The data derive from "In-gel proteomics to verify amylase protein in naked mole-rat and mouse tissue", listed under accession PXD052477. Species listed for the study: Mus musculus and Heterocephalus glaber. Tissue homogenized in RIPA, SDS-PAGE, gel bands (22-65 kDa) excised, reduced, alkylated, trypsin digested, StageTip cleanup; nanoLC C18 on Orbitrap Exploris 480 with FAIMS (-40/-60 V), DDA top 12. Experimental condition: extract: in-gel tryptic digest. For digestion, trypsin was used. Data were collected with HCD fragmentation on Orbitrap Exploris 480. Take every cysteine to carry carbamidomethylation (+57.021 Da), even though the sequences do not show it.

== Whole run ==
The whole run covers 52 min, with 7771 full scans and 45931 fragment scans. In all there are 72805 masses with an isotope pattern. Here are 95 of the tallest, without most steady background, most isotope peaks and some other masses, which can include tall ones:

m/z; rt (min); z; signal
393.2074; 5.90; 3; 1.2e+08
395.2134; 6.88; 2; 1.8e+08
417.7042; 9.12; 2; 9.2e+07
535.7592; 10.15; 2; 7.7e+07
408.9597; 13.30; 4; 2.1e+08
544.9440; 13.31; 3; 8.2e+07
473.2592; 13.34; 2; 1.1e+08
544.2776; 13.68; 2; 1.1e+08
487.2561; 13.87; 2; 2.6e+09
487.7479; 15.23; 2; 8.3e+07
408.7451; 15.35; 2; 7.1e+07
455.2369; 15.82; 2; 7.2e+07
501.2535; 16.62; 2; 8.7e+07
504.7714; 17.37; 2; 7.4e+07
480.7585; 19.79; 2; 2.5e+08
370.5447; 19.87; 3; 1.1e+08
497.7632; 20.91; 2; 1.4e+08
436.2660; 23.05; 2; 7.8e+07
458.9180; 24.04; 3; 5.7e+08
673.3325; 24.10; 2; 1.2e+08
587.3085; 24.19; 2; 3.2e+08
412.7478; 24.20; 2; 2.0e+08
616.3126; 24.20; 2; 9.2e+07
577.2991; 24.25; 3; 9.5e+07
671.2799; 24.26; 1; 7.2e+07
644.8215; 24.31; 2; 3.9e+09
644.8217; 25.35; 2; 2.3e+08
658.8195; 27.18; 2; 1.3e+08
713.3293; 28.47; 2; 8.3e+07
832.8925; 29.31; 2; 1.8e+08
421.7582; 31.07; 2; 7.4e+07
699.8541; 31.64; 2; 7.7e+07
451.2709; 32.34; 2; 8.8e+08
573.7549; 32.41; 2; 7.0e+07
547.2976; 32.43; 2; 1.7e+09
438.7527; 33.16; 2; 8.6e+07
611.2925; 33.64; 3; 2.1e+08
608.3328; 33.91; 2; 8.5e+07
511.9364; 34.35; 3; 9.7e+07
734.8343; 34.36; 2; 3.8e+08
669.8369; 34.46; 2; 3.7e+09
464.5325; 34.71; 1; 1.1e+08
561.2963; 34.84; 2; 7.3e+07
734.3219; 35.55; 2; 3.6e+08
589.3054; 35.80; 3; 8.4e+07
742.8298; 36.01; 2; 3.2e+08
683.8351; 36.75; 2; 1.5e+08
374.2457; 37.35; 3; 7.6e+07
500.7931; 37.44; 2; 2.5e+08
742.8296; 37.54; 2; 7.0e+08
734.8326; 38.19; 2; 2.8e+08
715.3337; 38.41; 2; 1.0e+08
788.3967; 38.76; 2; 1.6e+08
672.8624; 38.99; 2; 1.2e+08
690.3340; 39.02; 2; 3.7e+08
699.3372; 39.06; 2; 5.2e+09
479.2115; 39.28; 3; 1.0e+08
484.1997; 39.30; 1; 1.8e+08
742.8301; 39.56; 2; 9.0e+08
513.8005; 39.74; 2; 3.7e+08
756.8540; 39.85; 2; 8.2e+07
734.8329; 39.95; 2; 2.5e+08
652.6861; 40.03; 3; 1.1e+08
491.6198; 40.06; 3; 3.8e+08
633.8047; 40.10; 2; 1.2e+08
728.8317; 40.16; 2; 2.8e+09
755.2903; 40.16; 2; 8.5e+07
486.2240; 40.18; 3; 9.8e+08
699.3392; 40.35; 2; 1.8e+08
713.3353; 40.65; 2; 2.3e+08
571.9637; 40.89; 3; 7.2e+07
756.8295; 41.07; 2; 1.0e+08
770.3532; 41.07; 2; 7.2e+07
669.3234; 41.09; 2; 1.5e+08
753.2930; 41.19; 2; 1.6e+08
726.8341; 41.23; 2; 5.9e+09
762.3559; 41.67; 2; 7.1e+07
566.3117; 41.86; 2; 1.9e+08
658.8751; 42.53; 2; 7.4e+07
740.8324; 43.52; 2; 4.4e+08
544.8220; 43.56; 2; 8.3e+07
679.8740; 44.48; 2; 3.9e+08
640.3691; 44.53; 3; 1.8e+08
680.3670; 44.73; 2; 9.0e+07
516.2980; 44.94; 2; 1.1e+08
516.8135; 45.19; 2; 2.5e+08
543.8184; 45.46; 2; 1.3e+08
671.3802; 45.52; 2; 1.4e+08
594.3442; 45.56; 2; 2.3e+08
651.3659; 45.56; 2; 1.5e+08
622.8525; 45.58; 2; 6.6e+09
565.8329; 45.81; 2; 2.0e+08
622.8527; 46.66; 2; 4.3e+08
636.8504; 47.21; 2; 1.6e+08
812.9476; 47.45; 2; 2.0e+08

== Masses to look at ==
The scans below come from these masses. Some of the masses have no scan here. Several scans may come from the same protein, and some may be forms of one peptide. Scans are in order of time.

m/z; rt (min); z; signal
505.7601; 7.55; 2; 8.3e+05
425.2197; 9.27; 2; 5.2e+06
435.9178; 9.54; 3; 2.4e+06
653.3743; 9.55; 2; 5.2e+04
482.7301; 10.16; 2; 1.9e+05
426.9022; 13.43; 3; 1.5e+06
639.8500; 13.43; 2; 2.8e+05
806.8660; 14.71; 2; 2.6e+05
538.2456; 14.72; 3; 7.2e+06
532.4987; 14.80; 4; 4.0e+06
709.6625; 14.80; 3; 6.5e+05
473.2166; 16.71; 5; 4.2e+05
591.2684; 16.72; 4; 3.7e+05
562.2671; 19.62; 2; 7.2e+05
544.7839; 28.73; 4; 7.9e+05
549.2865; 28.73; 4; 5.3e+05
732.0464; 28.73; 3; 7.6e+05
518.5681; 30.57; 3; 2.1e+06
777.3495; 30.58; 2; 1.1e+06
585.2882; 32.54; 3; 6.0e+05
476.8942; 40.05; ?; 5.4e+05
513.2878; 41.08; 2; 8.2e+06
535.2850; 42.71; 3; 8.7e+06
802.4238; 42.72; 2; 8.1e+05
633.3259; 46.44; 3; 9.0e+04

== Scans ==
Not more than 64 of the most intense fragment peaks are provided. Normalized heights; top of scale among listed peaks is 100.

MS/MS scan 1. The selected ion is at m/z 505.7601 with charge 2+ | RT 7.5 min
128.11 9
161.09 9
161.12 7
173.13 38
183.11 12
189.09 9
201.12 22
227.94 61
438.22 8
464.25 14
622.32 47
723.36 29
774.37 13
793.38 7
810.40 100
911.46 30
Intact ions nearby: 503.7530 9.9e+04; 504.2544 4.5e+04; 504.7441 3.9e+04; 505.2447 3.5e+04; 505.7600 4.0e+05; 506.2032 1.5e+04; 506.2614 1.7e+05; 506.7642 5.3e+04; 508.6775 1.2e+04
Assignment: VTSTGTTTSR
Est. probability: 99%
Not ruled out: none in contention
Peak assignments: y(4) 464.25, y(6) 622.32, y(7) 723.36, y(8) 810.40, y(9) 911.46, b(2) 201.12, y(8)-NH3 793.38, b(2)-H2O 183.11, a(2) 173.13, int TS-CO 161.09, int TS 189.09

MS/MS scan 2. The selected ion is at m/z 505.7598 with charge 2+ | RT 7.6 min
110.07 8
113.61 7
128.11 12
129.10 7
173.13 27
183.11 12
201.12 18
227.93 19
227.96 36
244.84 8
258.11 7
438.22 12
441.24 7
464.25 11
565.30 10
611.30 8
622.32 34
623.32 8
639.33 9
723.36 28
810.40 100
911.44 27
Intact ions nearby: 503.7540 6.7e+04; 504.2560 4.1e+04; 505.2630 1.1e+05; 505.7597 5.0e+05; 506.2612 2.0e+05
The same precursor as scan 1 and at about the same time. Shared peaks include scan 1's b(2), y(4), y(6), y(7), y(8) and y(9).
Assignment: VTSTGTTTSR
Est. probability: 99%
Not ruled out: none in contention
Peak assignments: y(4) 464.25, y(5) 565.30, y(6) 622.32, y(7) 723.36, y(8) 810.40, y(9) 911.44, b(2) 201.12, b(2)-H2O 183.11, a(2) 173.13

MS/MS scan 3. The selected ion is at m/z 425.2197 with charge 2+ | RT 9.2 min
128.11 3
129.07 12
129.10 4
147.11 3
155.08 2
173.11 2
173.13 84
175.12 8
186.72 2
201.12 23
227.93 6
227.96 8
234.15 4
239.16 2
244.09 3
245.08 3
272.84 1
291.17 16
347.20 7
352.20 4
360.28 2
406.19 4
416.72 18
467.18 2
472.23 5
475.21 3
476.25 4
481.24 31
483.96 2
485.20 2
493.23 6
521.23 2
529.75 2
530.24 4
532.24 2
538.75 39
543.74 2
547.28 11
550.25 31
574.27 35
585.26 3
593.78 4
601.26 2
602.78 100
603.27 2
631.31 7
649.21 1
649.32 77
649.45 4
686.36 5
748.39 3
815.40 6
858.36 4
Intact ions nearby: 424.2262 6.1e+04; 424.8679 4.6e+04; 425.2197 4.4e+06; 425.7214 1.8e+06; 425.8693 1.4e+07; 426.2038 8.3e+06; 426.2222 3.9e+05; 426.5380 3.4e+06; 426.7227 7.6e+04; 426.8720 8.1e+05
Assignment: TVVGSDGSK
Est. probability: 99%
Not ruled out: none in contention
Peak assignments: y(1) 147.11, y(2) 234.15, y(3) 291.17, y(4) 406.19, y(5) 493.23, y(6) 550.25, y(7) 649.32, y(8) 748.39, b(2) 201.12, y(1)-H2O 129.10, y(5)-H2O 475.21, y(6)-H2O 532.24, y(7)-H2O 631.31, a(2) 173.13

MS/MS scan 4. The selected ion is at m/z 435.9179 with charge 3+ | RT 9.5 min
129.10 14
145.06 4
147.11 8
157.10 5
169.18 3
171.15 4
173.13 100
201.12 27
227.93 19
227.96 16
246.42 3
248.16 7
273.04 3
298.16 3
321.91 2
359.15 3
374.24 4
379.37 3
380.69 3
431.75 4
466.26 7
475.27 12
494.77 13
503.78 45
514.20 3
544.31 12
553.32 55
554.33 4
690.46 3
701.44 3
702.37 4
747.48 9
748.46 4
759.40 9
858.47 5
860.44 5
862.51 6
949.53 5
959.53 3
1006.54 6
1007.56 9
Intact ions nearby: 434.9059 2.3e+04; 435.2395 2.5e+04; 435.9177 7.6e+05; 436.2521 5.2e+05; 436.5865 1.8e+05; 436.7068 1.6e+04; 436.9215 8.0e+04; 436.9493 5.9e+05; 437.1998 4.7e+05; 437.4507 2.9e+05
Compared with scan 3, this peptide measures about 456.31 Da heavier. Shared peaks include scan 3's b(2) and y(1). Moved by the same mass: scan 3's y(2) to 690.46 (y(6) here), y(3) to 747.48 (y(7) here), y(4) to 862.51 (y(8) here), y(5) to 949.53 (y(9) here), y(6) to 1006.54 (y(10) here).
Assignment: TVVGSDGSKKVTK
Est. probability: 99%
Not ruled out: none in contention
Peak assignments: y(1) 147.11, y(2) 248.16, y(6) 690.46, y(7) 747.48, y(7)++ 374.24, y(8) 862.51, y(8)++ 431.75, y(9) 949.53, y(9)++ 475.27, y(10) 1006.54, y(10)++ 503.78, y(11)++ 553.32, b(2) 201.12, b(10) 959.53, y(1)-H2O 129.10, y(9)-H2O++ 466.26, y(10)-H2O++ 494.77, y(11)-H2O++ 544.31, a(2) 173.13, int GS 145.06, int VG 157.10, int VGSD 359.15

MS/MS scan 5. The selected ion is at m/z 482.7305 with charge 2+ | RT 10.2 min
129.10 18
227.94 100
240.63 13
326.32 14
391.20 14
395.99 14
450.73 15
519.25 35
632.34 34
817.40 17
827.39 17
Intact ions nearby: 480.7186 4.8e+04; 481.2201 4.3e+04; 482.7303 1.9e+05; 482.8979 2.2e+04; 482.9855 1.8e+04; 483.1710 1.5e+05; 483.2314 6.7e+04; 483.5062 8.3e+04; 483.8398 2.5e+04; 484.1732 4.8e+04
Assignment: M[+15.9949]GQLQSER
Est. probability: 99%
Not ruled out: none in contention
Peak assignments: y(3) 391.20, y(4) 519.25, y(5) 632.34, y(7) 817.40, precursor-CH4SO++ 450.73

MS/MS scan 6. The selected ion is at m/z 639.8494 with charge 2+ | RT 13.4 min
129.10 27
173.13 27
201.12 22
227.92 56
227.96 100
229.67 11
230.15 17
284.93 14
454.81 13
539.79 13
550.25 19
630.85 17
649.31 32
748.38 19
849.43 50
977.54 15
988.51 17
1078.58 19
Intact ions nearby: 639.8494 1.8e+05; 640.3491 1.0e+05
Compared with scan 3, the neutral mass is about 429.26 Da heavier. Recurring here: that scan's b(2), y(6), y(7) and y(8).
Assignment: TVTKTVVGSDGSK
Est. probability: 99%
Not ruled out: none in contention
Peak assignments: y(6) 550.25, y(7) 649.31, y(8) 748.38, y(9) 849.43, y(10) 977.54, y(11) 1078.58, y(11)++ 539.79, b(2) 201.12, y(1)-H2O 129.10, a(2) 173.13, precursor-H2O++ 630.85, int TK 230.15

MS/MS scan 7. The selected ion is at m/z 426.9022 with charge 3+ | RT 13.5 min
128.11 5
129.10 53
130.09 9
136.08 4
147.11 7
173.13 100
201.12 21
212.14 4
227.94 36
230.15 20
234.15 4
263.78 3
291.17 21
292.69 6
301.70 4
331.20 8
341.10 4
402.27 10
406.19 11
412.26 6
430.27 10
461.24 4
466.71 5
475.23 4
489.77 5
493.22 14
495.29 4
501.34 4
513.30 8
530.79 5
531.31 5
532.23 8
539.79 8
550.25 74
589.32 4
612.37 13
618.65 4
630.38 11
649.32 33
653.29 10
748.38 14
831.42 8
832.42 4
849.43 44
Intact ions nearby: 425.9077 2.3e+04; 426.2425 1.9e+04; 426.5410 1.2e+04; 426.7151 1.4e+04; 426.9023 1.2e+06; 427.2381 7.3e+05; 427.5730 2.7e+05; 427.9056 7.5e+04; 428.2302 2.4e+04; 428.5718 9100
Same neutral mass as scan 6, in a different charge state and at about the same time. The peaks in common include scan 6's b(2), y(6), y(7), y(8), y(9) and y(11)++.
Assignment: TVTKTVVGSDGSK
Est. probability: 99%
Not ruled out: none in contention
Peak assignments: y(1) 147.11, y(2) 234.15, y(3) 291.17, y(4) 406.19, y(5) 493.22, y(6) 550.25, y(7) 649.32, y(8) 748.38, y(9) 849.43, y(11)++ 539.79, y(12)++ 589.32, b(2) 201.12, b(4) 430.27, b(5) 531.31, b(6) 630.38, y(1)-H2O 129.10, y(1)-NH3 130.09, y(6)-H2O 532.23, y(9)-H2O 831.42, y(11)-H2O++ 530.79, b(4)-H2O 412.26, b(5)-H2O 513.30, b(6)-H2O 612.37, a(2) 173.13, a(4) 402.27, int TK-H2O 212.14, int TK 230.15, int TKT 331.20

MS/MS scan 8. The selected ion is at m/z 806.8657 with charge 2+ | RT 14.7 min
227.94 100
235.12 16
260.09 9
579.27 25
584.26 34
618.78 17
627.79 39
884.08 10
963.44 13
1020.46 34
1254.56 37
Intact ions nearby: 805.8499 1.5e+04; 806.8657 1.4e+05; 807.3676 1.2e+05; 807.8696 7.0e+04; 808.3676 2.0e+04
Assignment: GDSVPHGTGSETESPR
Est. probability: 90%
Not ruled out: none in contention
Peak assignments: y(9) 963.44, y(10) 1020.46, y(11)++ 579.27, y(12) 1254.56, y(12)++ 627.79, b(3) 260.09, y(12)-H2O++ 618.78, int PH 235.12

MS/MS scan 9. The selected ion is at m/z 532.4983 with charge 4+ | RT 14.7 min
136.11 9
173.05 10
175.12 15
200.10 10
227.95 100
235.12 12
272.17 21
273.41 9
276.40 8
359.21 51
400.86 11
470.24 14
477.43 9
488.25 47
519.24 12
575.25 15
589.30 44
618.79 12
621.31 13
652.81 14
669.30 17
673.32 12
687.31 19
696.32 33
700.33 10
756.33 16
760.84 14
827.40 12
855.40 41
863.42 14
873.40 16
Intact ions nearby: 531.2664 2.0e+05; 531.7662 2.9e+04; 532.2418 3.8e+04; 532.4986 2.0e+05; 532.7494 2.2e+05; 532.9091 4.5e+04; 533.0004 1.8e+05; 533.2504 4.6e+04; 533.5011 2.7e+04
Assignment: EASARGDSVPHGTGSETESPR
Est. probability: 90%
Not ruled out: none in contention
Peak assignments: y(1) 175.12, y(2) 272.17, y(3) 359.21, y(4) 488.25, y(5) 589.30, y(15)+++ 519.24, b(7) 687.31, b(9) 873.40, y(4)-H2O 470.24, y(6)-H2O 700.33, y(12)-H2O++ 618.79, b(7)-H2O 669.30, b(8)-H2O 756.33, b(9)-H2O 855.40, b(14)-H2O++ 652.81, b(15)-H2O++ 696.32, b(16)-H2O++ 760.84, int GD 173.05, int PH 235.12

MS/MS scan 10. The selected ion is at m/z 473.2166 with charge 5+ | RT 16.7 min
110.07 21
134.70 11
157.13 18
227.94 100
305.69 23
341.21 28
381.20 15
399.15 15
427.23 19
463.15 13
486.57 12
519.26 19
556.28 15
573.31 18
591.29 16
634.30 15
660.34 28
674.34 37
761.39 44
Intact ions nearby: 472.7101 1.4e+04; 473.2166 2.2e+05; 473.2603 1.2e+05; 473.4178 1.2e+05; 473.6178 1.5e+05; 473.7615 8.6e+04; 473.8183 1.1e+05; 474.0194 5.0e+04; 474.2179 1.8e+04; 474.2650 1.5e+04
Assignment: M[+15.9949]ADEAGSEAHHEDLGDAHGIKR
Est. probability: 90%
Not ruled out: none in contention
Peak assignments: y(5)++ 305.69, y(6)++ 341.21, y(8)++ 427.23, y(12)++ 674.34, y(14)+++ 519.26, y(16)+++ 591.29, b(4) 463.15, b(4)-CH4SO 399.15, imm H 110.07

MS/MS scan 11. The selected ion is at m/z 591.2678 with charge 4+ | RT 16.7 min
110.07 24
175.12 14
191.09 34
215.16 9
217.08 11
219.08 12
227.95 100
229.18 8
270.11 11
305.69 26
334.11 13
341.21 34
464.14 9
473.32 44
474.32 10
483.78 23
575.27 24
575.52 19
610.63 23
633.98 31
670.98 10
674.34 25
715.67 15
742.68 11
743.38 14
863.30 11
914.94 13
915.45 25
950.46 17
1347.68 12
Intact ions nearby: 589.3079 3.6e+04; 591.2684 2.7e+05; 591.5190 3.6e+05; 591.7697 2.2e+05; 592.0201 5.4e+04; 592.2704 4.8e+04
The same neutral mass as scan 10, in a different charge state and at about the same time. Recurring here: that scan's y(5)++, y(6)++ and y(12)++.
Assignment: M[+15.9949]ADEAGSEAHHEDLGDAHGIKR
Est. probability: 90%
Not ruled out: none in contention
Peak assignments: y(1) 175.12, y(4) 473.32, y(5)++ 305.69, y(6)++ 341.21, y(9)++ 483.78, y(12) 1347.68, y(12)++ 674.34, y(17)++ 914.94, y(18)++ 950.46, y(18)+++ 633.98, b(2) 219.08, b(3) 334.11, b(3)-CH4SO 270.11, a(2) 191.09, precursor-CH4SO++++ 575.27, int SE 217.08, imm H 110.07, precursor-CH4SO++++ M+1 575.52

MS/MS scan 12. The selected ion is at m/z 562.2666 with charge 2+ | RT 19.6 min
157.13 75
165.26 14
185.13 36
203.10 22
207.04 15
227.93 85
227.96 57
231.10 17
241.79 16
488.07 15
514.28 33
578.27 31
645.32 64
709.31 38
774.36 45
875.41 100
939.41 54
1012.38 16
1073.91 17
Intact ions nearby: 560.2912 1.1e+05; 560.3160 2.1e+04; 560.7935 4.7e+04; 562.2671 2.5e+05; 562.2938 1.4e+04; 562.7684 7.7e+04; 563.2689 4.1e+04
Assignment: ALTEMQQM[+15.9949]R
Est. probability: 85%
Not ruled out: none in contention
Peak assignments: y(4) 578.27, y(5) 709.31, y(7) 939.41, b(2) 185.13, y(4)-CH4SO 514.28, y(5)-CH4SO 645.32, y(6)-CH4SO 774.36, y(7)-CH4SO 875.41, a(2) 157.13

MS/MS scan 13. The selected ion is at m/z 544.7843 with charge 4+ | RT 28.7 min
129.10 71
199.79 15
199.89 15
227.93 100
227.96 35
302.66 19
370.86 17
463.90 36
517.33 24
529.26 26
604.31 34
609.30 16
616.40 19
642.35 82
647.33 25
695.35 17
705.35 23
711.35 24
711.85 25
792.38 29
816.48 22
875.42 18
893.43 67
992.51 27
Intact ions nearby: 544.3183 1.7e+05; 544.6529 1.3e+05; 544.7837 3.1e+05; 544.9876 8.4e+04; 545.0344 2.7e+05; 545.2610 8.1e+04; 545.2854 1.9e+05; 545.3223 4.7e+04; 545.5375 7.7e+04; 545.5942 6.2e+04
Assignment: GDKELVIGDEKVTSTGT[-18.0106]TTSR
Est. probability: 10%
Not ruled out: GDKELVIGDEKVTSTGTT[-18.0106]TSR [10%]; GDKELVIGDEKVTSTGTTT[-18.0106]SR [10%]; GDKELVIGDEKVTSTGTTTS[-18.0106]R [5%]
Same sequence; the site is what is uncertain.
Peak assignments, taking the likeliest candidate: y(6) 604.31, y(6)++ 302.66, y(7) 705.35, y(8) 792.38, y(9) 893.43, y(10) 992.51, y(14)++ 711.35, b(6) 642.35, y(5)-H2O 529.26, y(9)-H2O 875.42, y(14)++ M+1 711.85

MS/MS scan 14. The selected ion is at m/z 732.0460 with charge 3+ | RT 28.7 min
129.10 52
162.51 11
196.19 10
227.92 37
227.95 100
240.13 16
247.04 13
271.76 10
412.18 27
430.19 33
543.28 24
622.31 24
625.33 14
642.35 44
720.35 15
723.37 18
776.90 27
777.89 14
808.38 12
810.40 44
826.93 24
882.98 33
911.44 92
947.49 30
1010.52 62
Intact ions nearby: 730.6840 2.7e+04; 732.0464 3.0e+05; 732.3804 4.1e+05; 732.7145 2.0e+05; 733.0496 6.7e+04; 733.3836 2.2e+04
Relative to scan 1, this peptide measures about 1183.61 Da heavier. The peaks in common include scan 1's y(6), y(7), y(8) and y(9).
Assignment: GDKELVIGDEKVTSTGTTTSR
Est. probability: 99%
Not ruled out: none in contention
Peak assignments: y(6) 622.31, y(7) 723.37, y(8) 810.40, y(9) 911.44, y(10) 1010.52, y(14)++ 720.35, y(15)++ 776.90, y(17)++ 882.98, y(18)++ 947.49, b(4) 430.19, b(5) 543.28, b(6) 642.35, b(4)-H2O 412.18, b(6)-NH3 625.33

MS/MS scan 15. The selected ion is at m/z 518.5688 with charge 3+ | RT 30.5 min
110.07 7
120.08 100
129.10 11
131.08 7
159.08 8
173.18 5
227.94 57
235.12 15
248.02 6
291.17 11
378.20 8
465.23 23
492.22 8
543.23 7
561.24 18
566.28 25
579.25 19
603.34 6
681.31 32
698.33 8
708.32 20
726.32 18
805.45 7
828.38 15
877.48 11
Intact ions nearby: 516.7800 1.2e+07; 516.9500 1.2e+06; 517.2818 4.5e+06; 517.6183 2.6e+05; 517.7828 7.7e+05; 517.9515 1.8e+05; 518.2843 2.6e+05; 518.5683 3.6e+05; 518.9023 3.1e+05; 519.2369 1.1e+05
Assignment: HPGEASFFDTSSSGK
Est. probability: 99%
Not ruled out: none in contention
Peak assignments: y(3) 291.17, y(4) 378.20, y(5) 465.23, y(6) 566.28, y(7) 681.31, y(8) 828.38, b(2) 235.12, b(5) 492.22, b(6) 579.25, b(7) 726.32, y(1)-H2O 129.10, b(6)-H2O 561.24, b(7)-H2O 708.32, a(7) 698.33, int AS-CO 131.08, int AS 159.08, imm H 110.07, imm F 120.08

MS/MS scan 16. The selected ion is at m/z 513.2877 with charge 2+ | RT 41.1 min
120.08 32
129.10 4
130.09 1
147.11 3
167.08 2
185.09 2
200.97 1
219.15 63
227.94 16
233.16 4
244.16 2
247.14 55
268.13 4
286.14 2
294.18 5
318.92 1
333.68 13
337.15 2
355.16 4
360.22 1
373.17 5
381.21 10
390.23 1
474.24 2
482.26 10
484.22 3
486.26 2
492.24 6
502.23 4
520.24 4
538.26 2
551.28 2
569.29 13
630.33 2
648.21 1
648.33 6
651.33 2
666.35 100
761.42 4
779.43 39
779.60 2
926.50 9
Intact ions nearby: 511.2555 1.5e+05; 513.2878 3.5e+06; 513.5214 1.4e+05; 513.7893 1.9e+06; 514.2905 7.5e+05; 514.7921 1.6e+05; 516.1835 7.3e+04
Assignment: VFLPSTSFK
Est. probability: 99%
Not ruled out: none in contention
Peak assignments: y(1) 147.11, y(2) 294.18, y(3) 381.21, y(4) 482.26, y(5) 569.29, y(6) 666.35, y(6)++ 333.68, y(7) 779.43, y(8) 926.50, b(2) 247.14, y(1)-H2O 129.10, y(1)-NH3 130.09, y(5)-H2O 551.28, y(6)-H2O 648.33, y(7)-H2O 761.42, a(2) 219.15, int PS-H2O 167.08, int PS 185.09, int PST-H2O 268.13, int PST 286.14, int PSTS 373.17, int PSTSF 520.24, imm F 120.08

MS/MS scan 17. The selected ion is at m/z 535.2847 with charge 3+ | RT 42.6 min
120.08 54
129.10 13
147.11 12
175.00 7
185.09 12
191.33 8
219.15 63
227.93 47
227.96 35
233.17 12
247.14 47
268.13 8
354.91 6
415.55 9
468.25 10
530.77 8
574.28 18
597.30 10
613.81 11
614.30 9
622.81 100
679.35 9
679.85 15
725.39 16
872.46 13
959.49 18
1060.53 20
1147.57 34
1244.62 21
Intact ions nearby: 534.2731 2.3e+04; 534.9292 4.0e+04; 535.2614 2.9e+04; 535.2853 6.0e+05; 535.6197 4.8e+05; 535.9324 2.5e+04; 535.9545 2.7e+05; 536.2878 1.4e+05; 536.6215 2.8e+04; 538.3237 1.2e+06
Relative to scan 16, this peptide measures about 578.27 Da heavier. The peaks in common include scan 16's b(2) and y(1). Moved by the same mass: that scan's y(2) to 872.46 (y(7) here), y(3) to 959.49 (y(8) here), y(4) to 1060.53 (y(9) here), y(5) to 1147.57 (y(10) here), y(6) to 1244.62 (y(11) here).
Assignment: VFLPSTSFKEFSSK
Est. probability: 99%
Not ruled out: none in contention
Peak assignments: y(1) 147.11, y(4) 468.25, y(5) 597.30, y(6) 725.39, y(7) 872.46, y(8) 959.49, y(9) 1060.53, y(9)++ 530.77, y(10) 1147.57, y(10)++ 574.28, y(11) 1244.62, y(11)++ 622.81, y(11)+++ 415.55, y(12)++ 679.35, b(2) 247.14, y(1)-H2O 129.10, y(11)-H2O++ 613.81, y(11)-NH3++ 614.30, a(2) 219.15, int PS 185.09, imm F 120.08, y(12)++ M+1 679.85

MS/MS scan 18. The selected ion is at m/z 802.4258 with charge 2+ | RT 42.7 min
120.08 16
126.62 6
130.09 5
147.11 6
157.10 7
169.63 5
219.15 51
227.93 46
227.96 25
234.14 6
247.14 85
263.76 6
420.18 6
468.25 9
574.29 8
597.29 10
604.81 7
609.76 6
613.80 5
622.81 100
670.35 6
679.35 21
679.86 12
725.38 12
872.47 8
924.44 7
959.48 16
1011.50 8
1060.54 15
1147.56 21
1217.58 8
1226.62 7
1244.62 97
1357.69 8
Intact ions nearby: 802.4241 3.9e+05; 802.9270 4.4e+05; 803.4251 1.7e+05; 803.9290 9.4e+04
The same neutral mass as scan 17, at another charge and at about the same time. Recurring here: scan 17's y(6), y(8), y(9), y(10), y(10)++, y(11), y(11)++ and y(12)++.
Assignment: VFLPSTSFKEFSSK
Est. probability: 99%
Not ruled out: none in contention
Peak assignments: y(1) 147.11, y(2) 234.14, y(4) 468.25, y(5) 597.29, y(6) 725.38, y(8) 959.48, y(9) 1060.54, y(10) 1147.56, y(10)++ 574.29, y(11) 1244.62, y(11)++ 622.81, y(12) 1357.69, y(12)++ 679.35, b(2) 247.14, y(1)-NH3 130.09, y(11)-H2O 1226.62, y(11)-H2O++ 613.80, y(12)-H2O++ 670.35, a(2) 219.15, imm F 120.08

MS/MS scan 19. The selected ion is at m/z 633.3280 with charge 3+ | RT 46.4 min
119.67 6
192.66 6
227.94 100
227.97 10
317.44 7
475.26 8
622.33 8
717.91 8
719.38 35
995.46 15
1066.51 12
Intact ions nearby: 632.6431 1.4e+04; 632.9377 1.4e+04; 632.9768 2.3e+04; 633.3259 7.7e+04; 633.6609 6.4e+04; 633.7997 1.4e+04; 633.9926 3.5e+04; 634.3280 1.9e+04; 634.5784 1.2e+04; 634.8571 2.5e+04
Assignment: AGGYDFRLDAIPFQTAR
Est. probability: 90%
Not ruled out: none in contention
Peak assignments: y(4) 475.26, y(5) 622.33, y(6) 719.38, y(12)++ 717.91, b(9) 995.46, b(10) 1066.51

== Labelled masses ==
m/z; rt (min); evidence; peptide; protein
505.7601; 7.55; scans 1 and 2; VTSTGTTTSR; Fga
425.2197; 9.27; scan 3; TVVGSDGSK; Fga
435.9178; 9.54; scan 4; TVVGSDGSKKVTK; Fga
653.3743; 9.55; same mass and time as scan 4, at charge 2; TVVGSDGSKKVTK; Fga
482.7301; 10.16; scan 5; M[+15.9949]GQLQSER; Nebulin-related-anchoring protein (G5BKD6)
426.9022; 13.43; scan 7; TVTKTVVGSDGSK; Fga
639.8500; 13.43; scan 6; TVTKTVVGSDGSK; Fga
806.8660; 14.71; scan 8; GDSVPHGTGSETESPR; Fga
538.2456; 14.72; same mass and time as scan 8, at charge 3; GDSVPHGTGSETESPR; Fga
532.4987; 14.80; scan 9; EASARGDSVPHGTGSETESPR; Fga
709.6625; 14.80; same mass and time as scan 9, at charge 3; EASARGDSVPHGTGSETESPR; Fga
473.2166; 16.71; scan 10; M[+15.9949]ADEAGSEAHHEDLGDAHGIKR; Fga
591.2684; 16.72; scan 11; M[+15.9949]ADEAGSEAHHEDLGDAHGIKR; Fga
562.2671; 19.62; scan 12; ALTEMQQM[+15.9949]R; Fga
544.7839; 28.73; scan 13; GDKELVIGDEKVTSTGT[-18.0106]TTSR (only a guess); Fga, if the peptide is right
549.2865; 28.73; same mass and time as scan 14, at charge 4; GDKELVIGDEKVTSTGTTTSR; Fga
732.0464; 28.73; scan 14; GDKELVIGDEKVTSTGTTTSR; Fga
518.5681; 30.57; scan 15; HPGEASFFDTSSSGK; Fga
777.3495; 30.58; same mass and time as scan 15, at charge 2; HPGEASFFDTSSSGK; Fga
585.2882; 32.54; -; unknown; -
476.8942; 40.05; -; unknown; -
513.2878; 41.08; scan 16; VFLPSTSFK; Fga
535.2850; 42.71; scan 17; VFLPSTSFKEFSSK; Fga
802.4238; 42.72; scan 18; VFLPSTSFKEFSSK; Fga
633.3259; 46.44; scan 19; AGGYDFRLDAIPFQTAR; Nebulin-related-anchoring protein (G5BKD6)

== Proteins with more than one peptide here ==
- Scans 1, 2, 3, 4, 6, 7, 8, 9, 10, 11, 12, 14, 15, 16, 17 and 18: 12 peptides of Fibrinogen alpha chain (Fga, A0AAX6Q9Q5, Heterocephalus glaber). These scans cover residues 248-256, 265-285, 384-404, 410-426, 462-490 and 551-572 of its 816 residues. Scan 13 may belong here too.
- Scans 5 and 19: 2 peptides of Nebulin-related-anchoring protein (GW7_14643, G5BKD6, Heterocephalus glaber). These scans cover residues 1345-1352 and 1532-1548 of its 1736 residues.